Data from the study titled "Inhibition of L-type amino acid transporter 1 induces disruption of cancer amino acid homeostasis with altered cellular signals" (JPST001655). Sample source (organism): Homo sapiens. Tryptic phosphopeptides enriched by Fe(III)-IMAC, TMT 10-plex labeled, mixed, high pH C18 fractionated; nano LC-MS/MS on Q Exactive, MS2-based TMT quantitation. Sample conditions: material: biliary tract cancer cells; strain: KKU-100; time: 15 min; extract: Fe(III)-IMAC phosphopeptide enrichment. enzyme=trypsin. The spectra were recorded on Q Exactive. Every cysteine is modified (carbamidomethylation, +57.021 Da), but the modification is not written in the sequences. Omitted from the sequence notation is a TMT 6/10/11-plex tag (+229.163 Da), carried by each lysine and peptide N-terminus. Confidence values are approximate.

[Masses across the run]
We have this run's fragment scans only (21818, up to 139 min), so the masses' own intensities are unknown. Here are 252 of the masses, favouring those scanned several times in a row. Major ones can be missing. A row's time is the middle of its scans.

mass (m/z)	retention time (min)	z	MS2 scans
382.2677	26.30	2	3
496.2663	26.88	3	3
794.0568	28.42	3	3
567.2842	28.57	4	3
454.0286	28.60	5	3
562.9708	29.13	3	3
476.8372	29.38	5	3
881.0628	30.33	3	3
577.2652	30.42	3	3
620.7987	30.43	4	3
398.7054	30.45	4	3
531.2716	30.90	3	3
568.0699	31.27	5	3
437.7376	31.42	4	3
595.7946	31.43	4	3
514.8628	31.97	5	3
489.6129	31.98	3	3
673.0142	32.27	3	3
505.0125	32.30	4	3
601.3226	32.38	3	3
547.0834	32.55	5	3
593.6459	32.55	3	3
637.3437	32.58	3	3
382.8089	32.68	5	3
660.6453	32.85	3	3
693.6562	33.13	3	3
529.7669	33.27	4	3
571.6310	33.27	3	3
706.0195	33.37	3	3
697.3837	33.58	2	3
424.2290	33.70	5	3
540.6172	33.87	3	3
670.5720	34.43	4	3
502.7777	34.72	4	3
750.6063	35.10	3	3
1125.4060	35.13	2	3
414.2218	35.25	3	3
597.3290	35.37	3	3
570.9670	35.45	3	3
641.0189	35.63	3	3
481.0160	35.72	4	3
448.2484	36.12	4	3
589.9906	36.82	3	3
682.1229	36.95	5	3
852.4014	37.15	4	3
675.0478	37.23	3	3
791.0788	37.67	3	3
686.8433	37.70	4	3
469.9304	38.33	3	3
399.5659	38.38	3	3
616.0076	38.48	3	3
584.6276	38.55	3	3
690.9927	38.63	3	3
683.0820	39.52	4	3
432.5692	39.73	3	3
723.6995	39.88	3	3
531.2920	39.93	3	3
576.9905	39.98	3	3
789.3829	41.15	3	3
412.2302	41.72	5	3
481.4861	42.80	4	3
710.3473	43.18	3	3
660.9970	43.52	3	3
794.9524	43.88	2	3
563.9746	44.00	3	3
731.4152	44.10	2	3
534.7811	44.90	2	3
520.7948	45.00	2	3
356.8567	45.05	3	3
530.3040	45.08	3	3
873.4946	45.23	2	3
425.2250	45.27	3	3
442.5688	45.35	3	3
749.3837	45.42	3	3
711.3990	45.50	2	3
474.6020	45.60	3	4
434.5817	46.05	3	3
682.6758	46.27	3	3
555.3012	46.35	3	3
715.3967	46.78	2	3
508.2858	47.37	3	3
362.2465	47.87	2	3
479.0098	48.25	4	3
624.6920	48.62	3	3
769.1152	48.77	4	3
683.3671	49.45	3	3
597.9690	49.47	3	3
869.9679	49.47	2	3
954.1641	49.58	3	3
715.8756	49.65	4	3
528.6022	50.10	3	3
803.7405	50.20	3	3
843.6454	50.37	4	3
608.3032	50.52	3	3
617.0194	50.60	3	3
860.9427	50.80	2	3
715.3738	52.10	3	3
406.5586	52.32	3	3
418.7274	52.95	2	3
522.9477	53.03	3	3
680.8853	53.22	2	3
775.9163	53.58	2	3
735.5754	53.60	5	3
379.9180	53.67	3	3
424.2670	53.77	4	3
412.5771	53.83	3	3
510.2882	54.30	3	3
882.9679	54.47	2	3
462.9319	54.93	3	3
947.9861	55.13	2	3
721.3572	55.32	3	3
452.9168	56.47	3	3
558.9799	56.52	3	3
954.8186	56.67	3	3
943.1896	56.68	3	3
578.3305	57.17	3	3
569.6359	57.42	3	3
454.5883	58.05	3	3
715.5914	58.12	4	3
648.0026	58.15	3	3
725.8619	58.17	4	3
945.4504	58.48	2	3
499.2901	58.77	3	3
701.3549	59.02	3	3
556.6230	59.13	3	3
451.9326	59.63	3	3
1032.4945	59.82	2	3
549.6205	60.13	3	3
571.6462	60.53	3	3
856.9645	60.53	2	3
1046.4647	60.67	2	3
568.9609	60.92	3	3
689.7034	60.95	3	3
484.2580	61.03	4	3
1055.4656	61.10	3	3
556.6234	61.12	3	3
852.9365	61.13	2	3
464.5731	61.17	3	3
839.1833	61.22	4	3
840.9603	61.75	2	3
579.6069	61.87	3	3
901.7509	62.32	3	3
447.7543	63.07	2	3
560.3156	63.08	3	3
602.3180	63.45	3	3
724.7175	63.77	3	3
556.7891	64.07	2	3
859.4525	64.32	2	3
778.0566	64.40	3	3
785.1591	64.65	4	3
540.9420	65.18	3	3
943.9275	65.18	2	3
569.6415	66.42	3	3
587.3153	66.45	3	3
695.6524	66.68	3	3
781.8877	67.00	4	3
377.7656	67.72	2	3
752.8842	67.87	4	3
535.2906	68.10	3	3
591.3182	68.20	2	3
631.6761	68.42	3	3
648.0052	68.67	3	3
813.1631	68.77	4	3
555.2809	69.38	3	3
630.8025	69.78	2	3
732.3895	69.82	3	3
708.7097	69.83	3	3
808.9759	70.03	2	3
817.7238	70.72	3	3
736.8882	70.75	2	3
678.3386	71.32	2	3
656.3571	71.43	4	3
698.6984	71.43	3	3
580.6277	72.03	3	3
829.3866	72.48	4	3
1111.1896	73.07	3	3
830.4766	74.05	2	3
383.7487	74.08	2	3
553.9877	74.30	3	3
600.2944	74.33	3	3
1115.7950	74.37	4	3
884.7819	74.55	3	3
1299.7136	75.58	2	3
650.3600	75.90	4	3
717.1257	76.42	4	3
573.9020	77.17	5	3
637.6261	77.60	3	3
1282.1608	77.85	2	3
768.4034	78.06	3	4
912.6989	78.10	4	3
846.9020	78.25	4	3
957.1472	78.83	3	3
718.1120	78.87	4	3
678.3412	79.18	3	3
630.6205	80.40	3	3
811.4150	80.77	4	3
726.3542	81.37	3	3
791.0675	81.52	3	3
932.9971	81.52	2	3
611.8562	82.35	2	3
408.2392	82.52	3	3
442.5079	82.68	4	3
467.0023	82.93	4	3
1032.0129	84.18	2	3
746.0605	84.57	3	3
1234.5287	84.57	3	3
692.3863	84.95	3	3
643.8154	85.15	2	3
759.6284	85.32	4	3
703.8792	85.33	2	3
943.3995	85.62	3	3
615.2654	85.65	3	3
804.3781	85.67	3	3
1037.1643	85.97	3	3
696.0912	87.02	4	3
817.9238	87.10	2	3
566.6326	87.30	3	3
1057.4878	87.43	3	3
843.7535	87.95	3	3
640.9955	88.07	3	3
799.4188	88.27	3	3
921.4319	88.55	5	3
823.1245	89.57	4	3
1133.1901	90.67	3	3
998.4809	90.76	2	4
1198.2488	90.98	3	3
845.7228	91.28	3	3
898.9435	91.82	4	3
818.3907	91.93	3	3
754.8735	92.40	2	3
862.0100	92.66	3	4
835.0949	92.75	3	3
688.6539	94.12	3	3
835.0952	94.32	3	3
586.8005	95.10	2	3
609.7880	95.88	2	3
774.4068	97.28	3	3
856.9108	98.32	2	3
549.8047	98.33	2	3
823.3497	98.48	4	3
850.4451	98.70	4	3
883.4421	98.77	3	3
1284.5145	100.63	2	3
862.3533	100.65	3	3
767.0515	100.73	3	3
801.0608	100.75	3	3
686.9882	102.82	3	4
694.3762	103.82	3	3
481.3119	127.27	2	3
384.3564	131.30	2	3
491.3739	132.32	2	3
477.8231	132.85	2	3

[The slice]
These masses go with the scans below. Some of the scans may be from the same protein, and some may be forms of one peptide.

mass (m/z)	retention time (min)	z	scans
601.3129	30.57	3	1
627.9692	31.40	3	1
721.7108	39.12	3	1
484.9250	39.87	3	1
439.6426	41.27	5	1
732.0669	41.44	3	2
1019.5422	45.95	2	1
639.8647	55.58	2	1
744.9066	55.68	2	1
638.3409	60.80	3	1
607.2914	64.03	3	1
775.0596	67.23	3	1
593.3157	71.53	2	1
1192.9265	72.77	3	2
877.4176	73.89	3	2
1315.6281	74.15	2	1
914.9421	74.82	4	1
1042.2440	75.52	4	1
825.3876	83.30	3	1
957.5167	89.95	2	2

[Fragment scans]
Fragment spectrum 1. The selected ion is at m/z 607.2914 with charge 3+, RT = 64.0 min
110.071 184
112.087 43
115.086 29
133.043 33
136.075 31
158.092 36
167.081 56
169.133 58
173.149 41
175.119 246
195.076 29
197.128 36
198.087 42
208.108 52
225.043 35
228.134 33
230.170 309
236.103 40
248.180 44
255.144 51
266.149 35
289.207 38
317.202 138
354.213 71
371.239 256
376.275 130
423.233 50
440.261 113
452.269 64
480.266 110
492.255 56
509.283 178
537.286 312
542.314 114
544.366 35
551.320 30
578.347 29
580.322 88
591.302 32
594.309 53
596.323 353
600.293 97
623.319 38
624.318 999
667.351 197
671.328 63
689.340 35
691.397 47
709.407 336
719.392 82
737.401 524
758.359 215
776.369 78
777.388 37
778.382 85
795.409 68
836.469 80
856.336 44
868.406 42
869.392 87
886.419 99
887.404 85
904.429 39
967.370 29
Sequence: SYGSLVQSACS(ph)PVR - very high
Assignments:
| m/z | ion |
|---|---|
| 175.119 | y1 |
| 371.239 | y3 |
| 856.336 | y7 |
| 317.202 | b1 |
| 480.266 | b2 |
| 537.286 | b3 |
| 624.318 | b4 |
| 737.401 | b5 |
| 836.469 | b6 |
| 158.092 | y1-NH3 |
| 354.213 | y3-NH3 |
| 440.261 | y4-H3PO4 |
| 600.293 | y5-H3PO4 |
| 671.328 | y6-H3PO4 |
| 758.359 | y7-H3PO4 |
| 886.419 | y8-H3PO4 |
| 967.370 | y8-NH3 |
| 719.392 | b5-H2O |
| 289.207 | a1 |
| 452.269 | a2 |
| 596.323 | a4 |
| 709.407 | a5 |
| 169.133 | internal PV-CO |
| 197.128 | internal PV |
| 228.134 | internal VQ |
| 112.087 | imm R-NH3 |
| 133.043 | imm C(cam) |
| 136.075 | imm Y |
| 230.170 | whole tag |

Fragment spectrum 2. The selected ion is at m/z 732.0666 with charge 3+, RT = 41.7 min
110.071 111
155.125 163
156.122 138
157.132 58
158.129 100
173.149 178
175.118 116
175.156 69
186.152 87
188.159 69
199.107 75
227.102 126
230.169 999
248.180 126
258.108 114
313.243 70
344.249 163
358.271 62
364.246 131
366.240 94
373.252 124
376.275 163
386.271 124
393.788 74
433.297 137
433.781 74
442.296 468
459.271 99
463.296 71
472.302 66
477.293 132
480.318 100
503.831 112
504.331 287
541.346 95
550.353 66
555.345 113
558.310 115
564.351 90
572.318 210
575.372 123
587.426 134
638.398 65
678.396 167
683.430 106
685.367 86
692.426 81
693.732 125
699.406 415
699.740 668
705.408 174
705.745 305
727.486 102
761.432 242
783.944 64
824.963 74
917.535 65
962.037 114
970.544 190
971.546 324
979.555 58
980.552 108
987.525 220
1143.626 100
Sequence: RKAS(ph)PEPEGEAAGK - very high
Assignments:
| m/z | ion |
|---|---|
| 376.275 | y1 |
| 433.297 | y2 |
| 504.331 | y3 |
| 575.372 | y4 |
| 761.432 | y6 |
| 987.525 | y8 |
| 386.271 | b1 |
| 442.296 | b4-H3PO4++ |
| 555.345 | b6-H3PO4++ |
| 358.271 | a1 |
| 699.406 | prec-H3PO4+++ |
| 258.108 | internal GEA |
| 230.169 | whole tag |
| 699.740 | prec-H3PO4+++ M+1 |

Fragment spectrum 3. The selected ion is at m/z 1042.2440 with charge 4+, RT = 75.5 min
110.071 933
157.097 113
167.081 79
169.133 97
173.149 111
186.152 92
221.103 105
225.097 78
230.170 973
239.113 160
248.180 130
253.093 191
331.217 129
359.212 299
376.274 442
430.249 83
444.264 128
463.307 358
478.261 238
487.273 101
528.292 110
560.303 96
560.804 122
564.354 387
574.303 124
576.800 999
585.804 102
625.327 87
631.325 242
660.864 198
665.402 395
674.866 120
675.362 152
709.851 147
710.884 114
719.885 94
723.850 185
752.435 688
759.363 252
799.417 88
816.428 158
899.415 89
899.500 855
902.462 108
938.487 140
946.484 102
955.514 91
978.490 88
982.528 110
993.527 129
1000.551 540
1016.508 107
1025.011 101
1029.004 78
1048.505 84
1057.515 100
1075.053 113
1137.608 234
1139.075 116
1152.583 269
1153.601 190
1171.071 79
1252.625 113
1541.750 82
Sequence: EAGSGPARQS(ph)PVAM(ox)ETASTGVAGVSSAMDHTFSTTSK picked at isotope +1 - very high
Assignments:
| m/z | ion |
|---|---|
| 376.274 | y1 |
| 463.307 | y2 |
| 564.354 | y3 |
| 665.402 | y4 |
| 752.435 | y5 |
| 899.500 | y6 |
| 1000.551 | y7 |
| 1137.608 | y8 |
| 1252.625 | y9 |
| 1541.750 | y12 |
| 359.212 | b1 |
| 430.249 | b2 |
| 487.273 | b3 |
| 574.303 | b4 |
| 631.325 | b5 |
| 799.417 | b7 |
| 955.514 | b8 |
| 478.261 | b8++ |
| 723.850 | b12++ |
| 759.363 | b13++ |
| 560.303 | y8-H2O++ |
| 1048.505 | y19-NH3++ |
| 938.487 | b8-NH3 |
| 1152.583 | b10-H3PO4 |
| 576.800 | b10-H3PO4++ |
| 625.327 | b11-H3PO4++ |
| 674.866 | b12-H3PO4++ |
| 331.217 | a1 |
| 157.097 | internal GV |
| 221.103 | internal HT-H2O |
| 225.097 | internal DH-CO |
| 239.113 | internal HT |
| 253.093 | internal DH |
| 110.071 | imm H |
| 230.170 | whole tag |
| 560.804 | y8-H2O++ M+1 |
| 675.362 | b12-H3PO4++ M+1 |

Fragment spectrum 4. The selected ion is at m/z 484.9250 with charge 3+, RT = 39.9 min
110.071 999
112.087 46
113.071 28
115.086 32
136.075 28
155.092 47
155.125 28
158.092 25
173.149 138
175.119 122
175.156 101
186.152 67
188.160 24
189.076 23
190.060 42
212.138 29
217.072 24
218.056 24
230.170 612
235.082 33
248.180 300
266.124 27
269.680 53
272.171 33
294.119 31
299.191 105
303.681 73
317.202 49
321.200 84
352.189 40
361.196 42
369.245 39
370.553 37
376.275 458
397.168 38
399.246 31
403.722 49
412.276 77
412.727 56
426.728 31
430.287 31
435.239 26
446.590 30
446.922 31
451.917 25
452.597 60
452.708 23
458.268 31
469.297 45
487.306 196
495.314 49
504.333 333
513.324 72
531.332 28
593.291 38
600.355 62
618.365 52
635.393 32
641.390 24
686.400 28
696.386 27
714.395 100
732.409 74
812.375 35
Sequence: SLTS(ph)NHQK - moderate / SLT(ph)SNHQK - very low / S(ph)LTSNHQK - very low
Same sequence; the site is what is uncertain.
Assignments for the leading candidate:
| m/z | ion |
|---|---|
| 376.275 | y1 |
| 504.333 | y2 |
| 641.390 | y3 |
| 321.200 | y3++ |
| 317.202 | b1 |
| 430.287 | b2 |
| 531.332 | b3 |
| 812.375 | b5 |
| 487.306 | y2-NH3 |
| 412.276 | b2-H2O |
| 513.324 | b3-H2O |
| 600.355 | b4-H3PO4 |
| 714.395 | b5-H3PO4 |
| 266.124 | internal HQ |
| 110.071 | imm H |
| 230.170 | whole tag |

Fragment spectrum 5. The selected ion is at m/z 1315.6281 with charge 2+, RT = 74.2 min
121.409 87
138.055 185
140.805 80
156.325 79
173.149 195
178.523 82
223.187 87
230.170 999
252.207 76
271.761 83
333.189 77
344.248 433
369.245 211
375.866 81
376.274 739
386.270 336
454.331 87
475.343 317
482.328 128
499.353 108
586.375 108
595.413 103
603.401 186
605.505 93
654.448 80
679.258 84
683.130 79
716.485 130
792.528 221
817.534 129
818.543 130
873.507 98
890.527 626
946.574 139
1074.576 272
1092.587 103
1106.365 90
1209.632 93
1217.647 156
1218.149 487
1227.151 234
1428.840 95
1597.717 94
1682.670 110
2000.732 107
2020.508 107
Sequence: RIIYDSDS(ph)ES(ph)EETLQVK - high
Assignments:
| m/z | ion |
|---|---|
| 376.274 | y1 |
| 475.343 | y2 |
| 603.401 | y3 |
| 716.485 | y4 |
| 817.534 | y5 |
| 946.574 | y6 |
| 386.270 | b1 |
| 499.353 | b2 |
| 890.527 | b5 |
| 1092.587 | b7 |
| 586.375 | y3-NH3 |
| 482.328 | b2-NH3 |
| 595.413 | b3-NH3 |
| 873.507 | b5-NH3 |
| 1074.576 | b7-H2O |
| 230.170 | whole tag |
| 818.543 | y5 M+1 |

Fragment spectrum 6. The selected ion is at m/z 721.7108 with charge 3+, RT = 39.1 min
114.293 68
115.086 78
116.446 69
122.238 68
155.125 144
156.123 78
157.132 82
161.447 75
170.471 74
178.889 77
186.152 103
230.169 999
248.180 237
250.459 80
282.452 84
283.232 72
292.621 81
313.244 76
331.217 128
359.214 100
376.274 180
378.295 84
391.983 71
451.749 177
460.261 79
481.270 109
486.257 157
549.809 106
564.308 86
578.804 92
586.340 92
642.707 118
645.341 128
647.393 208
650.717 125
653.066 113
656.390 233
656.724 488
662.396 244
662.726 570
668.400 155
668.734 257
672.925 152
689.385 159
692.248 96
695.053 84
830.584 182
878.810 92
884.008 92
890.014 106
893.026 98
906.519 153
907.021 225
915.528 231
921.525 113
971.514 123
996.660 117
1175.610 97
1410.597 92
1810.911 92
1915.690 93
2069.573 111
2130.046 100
Sequence: ETGQTRS(ph)PS(ph)PKK - high
Assignments:
| m/z | ion |
|---|---|
| 376.274 | y1 |
| 830.584 | y3 |
| 359.214 | b1 |
| 460.261 | b2 |
| 645.341 | b4 |
| 451.749 | b6++ |
| 996.660 | y5-H3PO4 |
| 971.514 | b7-H3PO4 |
| 486.257 | b7-H3PO4++ |
| 331.217 | a1 |
| 230.169 | whole tag |

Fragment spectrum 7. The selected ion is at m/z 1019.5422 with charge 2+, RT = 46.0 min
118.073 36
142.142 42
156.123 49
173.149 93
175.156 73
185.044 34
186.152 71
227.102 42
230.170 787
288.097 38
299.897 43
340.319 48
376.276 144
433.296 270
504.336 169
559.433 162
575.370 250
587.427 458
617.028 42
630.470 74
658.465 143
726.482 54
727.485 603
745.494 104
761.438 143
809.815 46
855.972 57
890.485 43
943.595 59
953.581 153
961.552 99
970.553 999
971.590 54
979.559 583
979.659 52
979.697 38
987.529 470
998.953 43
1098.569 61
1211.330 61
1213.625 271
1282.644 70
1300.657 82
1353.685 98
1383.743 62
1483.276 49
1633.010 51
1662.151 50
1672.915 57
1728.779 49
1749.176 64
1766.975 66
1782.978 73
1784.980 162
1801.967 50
Against scan 2, this peptide measures about 156.11 Da lighter. The peaks in common include scan 2's y1, y2, y3, y4, y6 and y8.
Sequence: KAS(ph)PEPEGEAAGK - very high
Assignments:
| m/z | ion |
|---|---|
| 376.276 | y1 |
| 433.296 | y2 |
| 504.336 | y3 |
| 575.370 | y4 |
| 761.438 | y6 |
| 890.485 | y7 |
| 987.529 | y8 |
| 1213.625 | y10 |
| 587.427 | b1 |
| 658.465 | b2 |
| 1098.569 | y9-H2O |
| 1282.644 | y11-H3PO4 |
| 1353.685 | y12-H3PO4 |
| 727.485 | b3-H3PO4 |
| 953.581 | b5-H3PO4 |
| 559.433 | a1 |
| 630.470 | a2 |
| 970.553 | prec-H3PO4++ |
| 227.102 | internal PE |
| 230.170 | whole tag |

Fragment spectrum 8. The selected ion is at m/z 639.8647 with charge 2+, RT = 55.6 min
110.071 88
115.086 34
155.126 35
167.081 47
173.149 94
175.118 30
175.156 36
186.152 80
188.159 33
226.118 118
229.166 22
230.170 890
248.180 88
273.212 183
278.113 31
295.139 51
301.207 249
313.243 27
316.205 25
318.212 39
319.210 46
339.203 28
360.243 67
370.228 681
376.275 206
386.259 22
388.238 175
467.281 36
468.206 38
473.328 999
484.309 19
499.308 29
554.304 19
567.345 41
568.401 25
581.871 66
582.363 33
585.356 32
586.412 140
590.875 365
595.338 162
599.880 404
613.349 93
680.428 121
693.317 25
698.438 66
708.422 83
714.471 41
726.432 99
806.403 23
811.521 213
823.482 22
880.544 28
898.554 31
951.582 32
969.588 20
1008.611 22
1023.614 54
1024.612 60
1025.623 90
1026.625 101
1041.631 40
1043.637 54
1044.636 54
Sequence: AS(ph)GPALPK - moderate / AGS(ph)PALPK - very low
These differ by one swap of neighbours.
Assignments for the leading candidate:
| m/z | ion |
|---|---|
| 376.275 | y1 |
| 473.328 | y2 |
| 586.412 | y3 |
| 811.521 | y6 |
| 301.207 | b1 |
| 468.206 | b2 |
| 693.317 | b5 |
| 806.403 | b6 |
| 568.401 | y3-H2O |
| 880.544 | y7-H3PO4 |
| 370.228 | b2-H3PO4 |
| 595.338 | b5-H3PO4 |
| 708.422 | b6-H3PO4 |
| 273.212 | a1 |
| 590.875 | prec-H3PO4++ |
| 226.118 | internal GPA |
| 339.203 | internal GPAL |
| 230.170 | whole tag |

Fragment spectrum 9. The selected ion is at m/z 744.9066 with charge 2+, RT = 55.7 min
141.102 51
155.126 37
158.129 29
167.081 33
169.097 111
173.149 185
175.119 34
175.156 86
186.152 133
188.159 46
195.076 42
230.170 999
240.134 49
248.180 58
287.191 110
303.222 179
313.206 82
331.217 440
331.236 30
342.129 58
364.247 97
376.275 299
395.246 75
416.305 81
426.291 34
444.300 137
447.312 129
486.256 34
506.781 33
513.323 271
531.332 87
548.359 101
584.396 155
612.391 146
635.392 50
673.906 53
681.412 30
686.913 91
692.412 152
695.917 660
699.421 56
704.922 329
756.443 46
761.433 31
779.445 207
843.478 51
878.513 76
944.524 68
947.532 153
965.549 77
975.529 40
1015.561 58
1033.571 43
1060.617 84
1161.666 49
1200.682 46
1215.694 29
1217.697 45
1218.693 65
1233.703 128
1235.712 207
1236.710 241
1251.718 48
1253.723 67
Sequence: TIS(ph)VSGSTAK - very high
Assignments:
| m/z | ion |
|---|---|
| 376.275 | y1 |
| 447.312 | y2 |
| 548.359 | y3 |
| 635.392 | y4 |
| 692.412 | y5 |
| 779.445 | y6 |
| 878.513 | y7 |
| 331.217 | b1 |
| 444.300 | b2 |
| 531.332 | y3-NH3 |
| 761.433 | y6-H2O |
| 947.532 | y8-H3PO4 |
| 1060.617 | y9-H3PO4 |
| 426.291 | b2-H2O |
| 513.323 | b3-H3PO4 |
| 612.391 | b4-H3PO4 |
| 699.421 | b5-H3PO4 |
| 756.443 | b6-H3PO4 |
| 843.478 | b7-H3PO4 |
| 944.524 | b8-H3PO4 |
| 1015.561 | b9-H3PO4 |
| 303.222 | a1 |
| 416.305 | a2 |
| 695.917 | prec-H3PO4++ |
| 230.170 | whole tag |

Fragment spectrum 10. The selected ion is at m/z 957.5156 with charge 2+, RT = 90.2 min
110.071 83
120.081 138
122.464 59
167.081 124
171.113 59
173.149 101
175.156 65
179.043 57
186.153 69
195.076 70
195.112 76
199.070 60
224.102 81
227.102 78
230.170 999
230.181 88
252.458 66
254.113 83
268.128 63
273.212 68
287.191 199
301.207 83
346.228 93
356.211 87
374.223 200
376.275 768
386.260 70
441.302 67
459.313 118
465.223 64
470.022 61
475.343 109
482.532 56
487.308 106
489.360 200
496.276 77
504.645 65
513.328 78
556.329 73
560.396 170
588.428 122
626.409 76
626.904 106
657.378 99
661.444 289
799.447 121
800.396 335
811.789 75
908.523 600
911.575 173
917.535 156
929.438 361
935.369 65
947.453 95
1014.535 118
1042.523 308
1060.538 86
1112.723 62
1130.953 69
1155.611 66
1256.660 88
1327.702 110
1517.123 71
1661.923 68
Sequence: GSIS(ph)EDELITAIK - very high
Assignments:
| m/z | ion |
|---|---|
| 376.275 | y1 |
| 489.360 | y2 |
| 560.396 | y3 |
| 661.444 | y4 |
| 287.191 | b1 |
| 374.223 | b2 |
| 487.308 | b3 |
| 356.211 | b2-H2O |
| 556.329 | b4-H3PO4 |
| 800.396 | b6-H3PO4 |
| 929.438 | b7-H3PO4 |
| 1042.523 | b8-H3PO4 |
| 1155.611 | b9-H3PO4 |
| 1256.660 | b10-H3PO4 |
| 1327.702 | b11-H3PO4 |
| 346.228 | a2 |
| 459.313 | a3 |
| 908.523 | prec-H3PO4++ |
| 230.170 | whole tag |

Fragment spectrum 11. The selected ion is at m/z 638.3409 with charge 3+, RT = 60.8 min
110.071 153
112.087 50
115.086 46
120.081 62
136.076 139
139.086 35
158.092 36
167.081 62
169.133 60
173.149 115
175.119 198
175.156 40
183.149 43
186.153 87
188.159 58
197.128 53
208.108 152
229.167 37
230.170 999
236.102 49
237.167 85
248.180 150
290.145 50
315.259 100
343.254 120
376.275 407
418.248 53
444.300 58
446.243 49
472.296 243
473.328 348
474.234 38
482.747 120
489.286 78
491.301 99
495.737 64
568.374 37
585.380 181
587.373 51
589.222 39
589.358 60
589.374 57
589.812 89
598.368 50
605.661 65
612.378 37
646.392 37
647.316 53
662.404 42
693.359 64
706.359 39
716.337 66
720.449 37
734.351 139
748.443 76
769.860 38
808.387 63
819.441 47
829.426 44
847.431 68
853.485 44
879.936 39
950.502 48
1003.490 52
Sequence: LELYSNRDSDDK - very high
Assignments:
| m/z | ion |
|---|---|
| 376.275 | y1 |
| 491.301 | y2 |
| 693.359 | y4 |
| 808.387 | y5 |
| 482.747 | y6++ |
| 343.254 | b1 |
| 472.296 | b2 |
| 585.380 | b3 |
| 748.443 | b4 |
| 474.234 | y6-NH3++ |
| 315.259 | a1 |
| 444.300 | a2 |
| 720.449 | a4 |
| 112.087 | imm R-NH3 |
| 136.076 | imm Y |
| 230.170 | whole tag |

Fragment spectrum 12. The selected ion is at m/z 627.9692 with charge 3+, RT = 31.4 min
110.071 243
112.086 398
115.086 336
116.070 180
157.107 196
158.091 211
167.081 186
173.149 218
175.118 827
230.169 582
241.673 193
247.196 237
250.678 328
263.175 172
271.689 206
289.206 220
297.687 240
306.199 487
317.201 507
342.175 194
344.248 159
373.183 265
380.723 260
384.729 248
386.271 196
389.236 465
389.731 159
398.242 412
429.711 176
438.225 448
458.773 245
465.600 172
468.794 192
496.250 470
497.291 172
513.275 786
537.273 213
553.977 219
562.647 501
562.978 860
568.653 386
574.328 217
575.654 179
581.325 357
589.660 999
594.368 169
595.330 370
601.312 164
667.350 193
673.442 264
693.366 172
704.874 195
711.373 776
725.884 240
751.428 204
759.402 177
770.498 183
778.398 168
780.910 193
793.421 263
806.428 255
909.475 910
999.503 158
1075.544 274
Sequence: RRS(ph)PS(ph)PTPTPGPSR - high
Assignments:
| m/z | ion |
|---|---|
| 175.118 | y1 |
| 513.275 | y5 |
| 711.373 | y7 |
| 909.475 | y9 |
| 386.271 | b1 |
| 271.689 | b2++ |
| 806.428 | b4 |
| 157.107 | y1-H2O |
| 158.091 | y1-NH3 |
| 342.175 | y3-NH3 |
| 496.250 | y5-NH3 |
| 693.366 | y7-H2O |
| 1075.544 | y11-H3PO4 |
| 263.175 | b2-NH3++ |
| 306.199 | b3-H3PO4++ |
| 438.225 | b5-H3PO4++ |
| 537.273 | b7-H3PO4++ |
| 112.086 | imm R-NH3 |
| 230.169 | whole tag |

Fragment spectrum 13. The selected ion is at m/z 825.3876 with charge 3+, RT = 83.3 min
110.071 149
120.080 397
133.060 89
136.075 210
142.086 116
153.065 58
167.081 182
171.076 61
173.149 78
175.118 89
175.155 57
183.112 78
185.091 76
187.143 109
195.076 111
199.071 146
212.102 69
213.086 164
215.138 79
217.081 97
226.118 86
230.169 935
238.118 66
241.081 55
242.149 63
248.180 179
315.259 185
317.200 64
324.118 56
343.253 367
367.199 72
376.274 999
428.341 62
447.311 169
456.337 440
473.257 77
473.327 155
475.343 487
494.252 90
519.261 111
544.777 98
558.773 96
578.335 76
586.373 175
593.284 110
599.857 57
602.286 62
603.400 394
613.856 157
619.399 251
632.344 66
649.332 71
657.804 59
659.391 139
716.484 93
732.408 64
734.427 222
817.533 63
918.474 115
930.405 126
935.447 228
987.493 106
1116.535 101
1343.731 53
Sequence: IIYDS(ph)DS(ph)ESEETLQVK - low / IIYDS(ph)DSES(ph)EETLQVK - low / IIYDSDS(ph)ES(ph)EETLQVK - very low
Same sequence; the site is what is uncertain.
Assignments for the leading candidate:
| m/z | ion |
|---|---|
| 376.274 | y1 |
| 475.343 | y2 |
| 603.400 | y3 |
| 716.484 | y4 |
| 817.533 | y5 |
| 343.253 | b1 |
| 456.337 | b2 |
| 619.399 | b3 |
| 734.427 | b4 |
| 586.373 | y3-NH3 |
| 918.474 | b6-H3PO4 |
| 315.259 | a1 |
| 428.341 | a2 |
| 187.143 | internal TL-CO |
| 199.071 | internal ES-H2O |
| 215.138 | internal TL |
| 217.081 | internal ES |
| 242.149 | internal LQ |
| 136.075 | imm Y |
| 230.169 | whole tag |

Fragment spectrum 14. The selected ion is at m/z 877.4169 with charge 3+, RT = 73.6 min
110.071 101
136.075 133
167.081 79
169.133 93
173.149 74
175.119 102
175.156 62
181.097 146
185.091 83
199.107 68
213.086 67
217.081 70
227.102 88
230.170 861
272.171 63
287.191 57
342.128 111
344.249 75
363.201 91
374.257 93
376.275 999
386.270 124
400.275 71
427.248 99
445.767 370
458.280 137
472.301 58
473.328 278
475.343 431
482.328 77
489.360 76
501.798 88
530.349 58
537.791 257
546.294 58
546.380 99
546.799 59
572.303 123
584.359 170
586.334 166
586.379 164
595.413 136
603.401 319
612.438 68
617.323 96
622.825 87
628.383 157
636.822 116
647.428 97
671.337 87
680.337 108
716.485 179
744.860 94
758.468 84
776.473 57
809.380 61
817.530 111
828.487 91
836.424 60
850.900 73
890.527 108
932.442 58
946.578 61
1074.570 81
Sequence: RIIYDS(ph)DS(ph)ESEETLQVK - low / RIIYDS(ph)DSES(ph)EETLQVK - low / RIIYDSDS(ph)ES(ph)EETLQVK - very low
Same sequence; the site is what is uncertain.
Assignments for the leading candidate:
| m/z | ion |
|---|---|
| 376.275 | y1 |
| 475.343 | y2 |
| 603.401 | y3 |
| 716.485 | y4 |
| 817.530 | y5 |
| 946.578 | y6 |
| 386.270 | b1 |
| 612.438 | b3 |
| 890.527 | b5 |
| 445.767 | b5++ |
| 586.379 | y3-NH3 |
| 482.328 | b2-NH3 |
| 595.413 | b3-NH3 |
| 758.468 | b4-NH3 |
| 1074.570 | b7-H3PO4 |
| 537.791 | b7-H3PO4++ |
| 217.081 | internal ES |
| 136.075 | imm Y |
| 230.170 | whole tag |

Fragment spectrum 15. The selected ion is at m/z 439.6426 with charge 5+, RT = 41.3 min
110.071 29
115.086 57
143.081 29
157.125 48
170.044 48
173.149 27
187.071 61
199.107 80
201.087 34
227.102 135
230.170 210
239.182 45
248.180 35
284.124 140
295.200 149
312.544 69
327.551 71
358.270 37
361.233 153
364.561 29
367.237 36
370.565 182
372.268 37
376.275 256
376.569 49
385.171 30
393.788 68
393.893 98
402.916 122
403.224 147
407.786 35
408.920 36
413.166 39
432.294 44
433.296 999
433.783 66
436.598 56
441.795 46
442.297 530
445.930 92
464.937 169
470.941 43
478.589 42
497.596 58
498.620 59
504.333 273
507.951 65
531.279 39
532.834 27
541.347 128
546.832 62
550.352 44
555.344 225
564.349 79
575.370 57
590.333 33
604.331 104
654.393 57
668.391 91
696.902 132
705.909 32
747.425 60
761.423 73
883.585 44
Same neutral mass as scan 2, in a different charge state and at about the same time. Shared peaks include scan 2's y1, y2, y3 and y4.
Sequence: RKAS(ph)PEPEGEAAGK - very high
Assignments:
| m/z | ion |
|---|---|
| 376.275 | y1 |
| 433.296 | y2 |
| 504.333 | y3 |
| 575.370 | y4 |
| 372.268 | b2++ |
| 407.786 | b3++ |
| 604.331 | b6++ |
| 403.224 | b6+++ |
| 478.589 | b8+++ |
| 497.596 | b9+++ |
| 883.585 | b4-H3PO4 |
| 442.297 | b4-H3PO4++ |
| 555.344 | b6-H3PO4++ |
| 668.391 | b8-H3PO4++ |
| 696.902 | b9-H3PO4++ |
| 115.086 | internal AA-CO |
| 143.081 | internal AA |
| 187.071 | internal EG |
| 199.107 | internal PE-CO |
| 201.087 | internal EA |
| 227.102 | internal PE |
| 284.124 | internal PEG |
| 413.166 | internal EPEG |
| 230.170 | whole tag |

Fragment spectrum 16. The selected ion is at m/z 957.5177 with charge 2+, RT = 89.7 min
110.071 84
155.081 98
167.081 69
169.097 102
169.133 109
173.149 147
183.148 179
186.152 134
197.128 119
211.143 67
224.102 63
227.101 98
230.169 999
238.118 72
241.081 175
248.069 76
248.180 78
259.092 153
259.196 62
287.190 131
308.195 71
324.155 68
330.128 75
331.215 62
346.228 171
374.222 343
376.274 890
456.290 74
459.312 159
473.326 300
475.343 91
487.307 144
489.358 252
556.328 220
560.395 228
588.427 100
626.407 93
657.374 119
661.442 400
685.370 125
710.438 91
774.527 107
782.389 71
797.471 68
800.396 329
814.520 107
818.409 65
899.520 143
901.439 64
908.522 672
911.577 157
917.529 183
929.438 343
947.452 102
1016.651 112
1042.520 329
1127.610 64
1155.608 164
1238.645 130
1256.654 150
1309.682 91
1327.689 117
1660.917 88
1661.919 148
Same precursor as scan 10. Shared peaks include scan 10's b1, b2, b3, y1, y2, y3 and y4.
Sequence: GSIS(ph)EDELITAIK - very high
Assignments:
| m/z | ion |
|---|---|
| 376.274 | y1 |
| 489.358 | y2 |
| 560.395 | y3 |
| 661.442 | y4 |
| 774.527 | y5 |
| 1016.651 | y7 |
| 287.190 | b1 |
| 374.222 | b2 |
| 487.307 | b3 |
| 556.328 | b4-H3PO4 |
| 685.370 | b5-H3PO4 |
| 800.396 | b6-H3PO4 |
| 929.438 | b7-H3PO4 |
| 1042.520 | b8-H3PO4 |
| 1155.608 | b9-H3PO4 |
| 1256.654 | b10-H3PO4 |
| 1327.689 | b11-H3PO4 |
| 259.196 | a1 |
| 346.228 | a2 |
| 459.312 | a3 |
| 908.522 | prec-H3PO4++ |
| 230.169 | whole tag |

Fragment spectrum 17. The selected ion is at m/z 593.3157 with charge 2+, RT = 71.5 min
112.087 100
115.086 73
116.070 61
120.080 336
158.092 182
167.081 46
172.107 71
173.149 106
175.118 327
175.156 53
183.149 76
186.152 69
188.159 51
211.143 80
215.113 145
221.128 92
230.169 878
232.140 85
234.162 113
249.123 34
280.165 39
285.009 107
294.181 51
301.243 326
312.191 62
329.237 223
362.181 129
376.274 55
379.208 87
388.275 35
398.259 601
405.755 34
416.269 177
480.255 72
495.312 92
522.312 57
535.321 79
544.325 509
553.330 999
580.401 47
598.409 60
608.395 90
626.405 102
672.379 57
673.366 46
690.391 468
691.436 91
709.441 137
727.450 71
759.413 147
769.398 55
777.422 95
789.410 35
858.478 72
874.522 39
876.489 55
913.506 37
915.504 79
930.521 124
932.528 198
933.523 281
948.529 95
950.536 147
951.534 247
Sequence: VS(ph)PLTFGR - very high
Assignments:
| m/z | ion |
|---|---|
| 175.118 | y1 |
| 232.140 | y2 |
| 379.208 | y3 |
| 480.255 | y4 |
| 690.391 | y6 |
| 329.237 | b1 |
| 158.092 | y1-NH3 |
| 215.113 | y2-NH3 |
| 362.181 | y3-NH3 |
| 672.379 | y6-H2O |
| 673.366 | y6-NH3 |
| 759.413 | y7-H3PO4 |
| 398.259 | b2-H3PO4 |
| 495.312 | b3-H3PO4 |
| 608.395 | b4-H3PO4 |
| 709.441 | b5-H3PO4 |
| 789.410 | b5-H2O |
| 301.243 | a1 |
| 544.325 | prec-H3PO4++ |
| 183.149 | internal PL-CO |
| 211.143 | internal PL |
| 221.128 | internal TF-CO |
| 249.123 | internal TF |
| 294.181 | internal PLT-H2O |
| 312.191 | internal PLT |
| 112.087 | imm R-NH3 |
| 120.080 | imm F |
| 230.169 | whole tag |

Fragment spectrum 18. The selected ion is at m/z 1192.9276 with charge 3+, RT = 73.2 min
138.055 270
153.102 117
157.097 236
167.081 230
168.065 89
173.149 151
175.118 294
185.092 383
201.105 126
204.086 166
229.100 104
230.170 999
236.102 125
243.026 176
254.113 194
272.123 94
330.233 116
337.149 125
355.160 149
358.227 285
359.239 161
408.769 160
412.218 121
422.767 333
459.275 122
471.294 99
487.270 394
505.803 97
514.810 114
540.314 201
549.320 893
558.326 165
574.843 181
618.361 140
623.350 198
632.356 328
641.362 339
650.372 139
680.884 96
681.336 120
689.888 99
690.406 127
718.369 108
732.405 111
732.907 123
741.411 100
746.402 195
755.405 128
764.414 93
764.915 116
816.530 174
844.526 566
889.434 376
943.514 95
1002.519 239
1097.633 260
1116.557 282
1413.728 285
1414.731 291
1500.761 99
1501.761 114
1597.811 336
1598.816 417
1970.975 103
Sequence: QEKPSS(ph)PSPMPSSTPSPSLNLGNTEEAIR - low / QEKPS(ph)SPSPMPSSTPSPSLNLGNTEEAIR - very low / QEKPSSPS(ph)PMPSSTPSPSLNLGNTEEAIR - very low
Same sequence; the site is what is uncertain.
Assignments for the leading candidate:
| m/z | ion |
|---|---|
| 175.118 | y1 |
| 359.239 | y3 |
| 718.369 | y6 |
| 889.434 | y8 |
| 1002.519 | y9 |
| 1116.557 | y10 |
| 1413.728 | y13 |
| 1500.761 | y14 |
| 1597.811 | y15 |
| 358.227 | b1 |
| 487.270 | b2 |
| 844.526 | b3 |
| 422.767 | b3++ |
| 471.294 | b4++ |
| 514.810 | b5++ |
| 505.803 | b5-H2O++ |
| 1097.633 | b6-H3PO4 |
| 549.320 | b6-H3PO4++ |
| 641.362 | b8-H3PO4++ |
| 689.888 | b9-H3PO4++ |
| 755.405 | b10-H3PO4++ |
| 330.233 | a1 |
| 459.275 | a2 |
| 816.530 | a3 |
| 157.097 | internal PS-CO |
| 167.081 | internal PS-H2O |
| 185.092 | internal PS |
| 201.105 | internal PM-CO |
| 229.100 | internal PM |
| 254.113 | internal PSS-H2O |
| 272.123 | internal PSS |
| 412.218 | internal PSLN |
| 230.170 | whole tag |
| 1414.731 | y13 M+1 |
| 1501.761 | y14 M+1 |
| 1598.816 | y15 M+1 |

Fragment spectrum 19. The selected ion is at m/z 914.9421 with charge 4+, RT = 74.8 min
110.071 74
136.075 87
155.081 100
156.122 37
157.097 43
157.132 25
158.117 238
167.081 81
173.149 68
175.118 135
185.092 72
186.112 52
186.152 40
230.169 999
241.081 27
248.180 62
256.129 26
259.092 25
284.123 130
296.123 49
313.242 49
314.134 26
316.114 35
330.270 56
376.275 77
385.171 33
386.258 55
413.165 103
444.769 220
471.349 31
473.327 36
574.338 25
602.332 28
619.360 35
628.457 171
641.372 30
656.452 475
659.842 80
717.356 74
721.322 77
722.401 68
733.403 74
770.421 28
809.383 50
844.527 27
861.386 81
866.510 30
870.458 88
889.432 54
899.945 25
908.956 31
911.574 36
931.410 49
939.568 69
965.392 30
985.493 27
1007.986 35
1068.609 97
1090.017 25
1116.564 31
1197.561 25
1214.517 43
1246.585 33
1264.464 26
Sequence: no peptide assigned

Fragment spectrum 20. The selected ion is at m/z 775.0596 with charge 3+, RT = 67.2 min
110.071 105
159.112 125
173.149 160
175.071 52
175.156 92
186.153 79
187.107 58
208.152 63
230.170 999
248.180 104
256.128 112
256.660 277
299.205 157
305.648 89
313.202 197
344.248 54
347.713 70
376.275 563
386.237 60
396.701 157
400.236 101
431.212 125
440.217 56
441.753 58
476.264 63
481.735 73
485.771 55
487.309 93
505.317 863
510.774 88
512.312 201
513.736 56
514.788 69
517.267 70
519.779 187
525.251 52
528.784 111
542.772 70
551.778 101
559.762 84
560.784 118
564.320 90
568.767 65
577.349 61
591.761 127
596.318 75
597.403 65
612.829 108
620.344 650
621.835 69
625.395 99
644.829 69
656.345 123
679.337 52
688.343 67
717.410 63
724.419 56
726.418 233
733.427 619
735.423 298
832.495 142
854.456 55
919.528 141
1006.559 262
Sequence: RGS(ph)ISSM(ox)SSVSSVLDEK - very high
Assignments:
| m/z | ion |
|---|---|
| 376.275 | y1 |
| 505.317 | y2 |
| 620.344 | y3 |
| 733.427 | y4 |
| 832.495 | y5 |
| 919.528 | y6 |
| 1006.559 | y7 |
| 305.648 | b3++ |
| 487.309 | y2-H2O |
| 512.312 | b3-H3PO4 |
| 256.660 | b3-H3PO4++ |
| 625.395 | b4-H3PO4 |
| 313.202 | b4-H3PO4++ |
| 396.701 | b5-H2O++ |
| 400.236 | b6-H3PO4++ |
| 440.217 | b6-H2O++ |
| 513.736 | b7-H2O++ |
| 517.267 | b8-H3PO4++ |
| 560.784 | b9-H3PO4++ |
| 159.112 | internal SV-CO |
| 175.071 | internal SS |
| 187.107 | internal SV |
| 230.170 | whole tag |

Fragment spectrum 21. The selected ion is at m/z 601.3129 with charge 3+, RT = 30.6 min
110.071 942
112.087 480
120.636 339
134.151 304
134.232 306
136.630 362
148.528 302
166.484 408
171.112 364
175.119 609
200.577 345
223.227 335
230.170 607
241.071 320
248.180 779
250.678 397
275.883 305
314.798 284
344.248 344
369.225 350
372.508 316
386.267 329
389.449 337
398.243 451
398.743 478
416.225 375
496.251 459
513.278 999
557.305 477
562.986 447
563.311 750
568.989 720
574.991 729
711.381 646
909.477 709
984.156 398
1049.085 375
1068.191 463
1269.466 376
Compared with scan 12, this peptide measures about 79.97 Da lighter. Shared peaks include scan 12's b1, y1, y5, y7 and y9.
Sequence: RRSPS(ph)PTPTPGPSR - moderate / RRS(ph)PSPTPTPGPSR - very low
Same sequence; the site is what is uncertain.
Assignments for the leading candidate:
| m/z | ion |
|---|---|
| 175.119 | y1 |
| 416.225 | y4 |
| 513.278 | y5 |
| 711.381 | y7 |
| 909.477 | y9 |
| 386.267 | b1 |
| 496.251 | y5-NH3 |
| 398.243 | b5-H3PO4++ |
| 112.087 | imm R-NH3 |
| 230.170 | whole tag |

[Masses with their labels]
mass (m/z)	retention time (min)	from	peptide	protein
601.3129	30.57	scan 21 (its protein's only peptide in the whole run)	RRSPS(ph)PTPTPGPSR (site uncertain)	CENPA (rests on one peptide)
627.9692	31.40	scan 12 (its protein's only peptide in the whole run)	RRS(ph)PS(ph)PTPTPGPSR	CENPA (rests on one peptide)
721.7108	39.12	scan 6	ETGQTRS(ph)PS(ph)PKK	CWC25
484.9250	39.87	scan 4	SLTS(ph)NHQK (site uncertain)	CAVIN2
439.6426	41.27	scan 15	RKAS(ph)PEPEGEAAGK	IRF2BP1
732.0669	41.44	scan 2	RKAS(ph)PEPEGEAAGK	IRF2BP1
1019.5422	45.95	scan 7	KAS(ph)PEPEGEAAGK	IRF2BP1
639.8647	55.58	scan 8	AS(ph)GPALPK (uncertain)	-
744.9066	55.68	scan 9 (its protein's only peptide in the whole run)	TIS(ph)VSGSTAK	DMXL2 (rests on one peptide)
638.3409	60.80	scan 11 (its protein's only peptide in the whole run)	LELYSNRDSDDK	TM9SF4 (rests on one peptide)
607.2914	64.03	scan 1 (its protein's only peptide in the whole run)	SYGSLVQSACS(ph)PVR	LYSMD1 (rests on one peptide)
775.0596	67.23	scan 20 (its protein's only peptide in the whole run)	RGS(ph)ISSM(ox)SSVSSVLDEK	RBSN (rests on one peptide)
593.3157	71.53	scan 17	VS(ph)PLTFGR	CAVIN2
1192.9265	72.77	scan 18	QEKPSS(ph)PSPMPSSTPSPSLNLGNTEEAIR (site uncertain)	CAVIN2
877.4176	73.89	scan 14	RIIYDS(ph)DS(ph)ESEETLQVK (site uncertain)	RFC1
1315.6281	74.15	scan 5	RIIYDSDS(ph)ES(ph)EETLQVK	RFC1
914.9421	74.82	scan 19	no label	-
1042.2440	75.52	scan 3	EAGSGPARQS(ph)PVAM(ox)ETASTGVAGVSSAMDHTFSTTSK picked at isotope +1	RTN1
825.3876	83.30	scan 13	IIYDS(ph)DS(ph)ESEETLQVK (site uncertain)	RFC1
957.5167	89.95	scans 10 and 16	GSIS(ph)EDELITAIK	RTN1

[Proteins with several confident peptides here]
- Scans 2, 7 and 15: 2 peptides of Interferon regulatory factor 2-binding protein 1 (IRF2BP1, Q8IU81). These scans cover residues 381-394 of its 584 residues.
- Scans 3, 10 and 16: 2 peptides of Reticulon-1 (RTN1, Q16799). These scans cover residues 62-98 and 349-361 of its 776 residues.
- Scans 4, 17 and 18: 3 peptides of Caveolae-associated protein 2 (CAVIN2, O95810). These scans cover residues 20-48, 274-281 and 292-299 of its 425 residues.
- Scans 5, 13 and 14: 2 peptides of Replication factor C subunit 1 (RFC1, P35251). These scans cover residues 64-80 of its 1148 residues.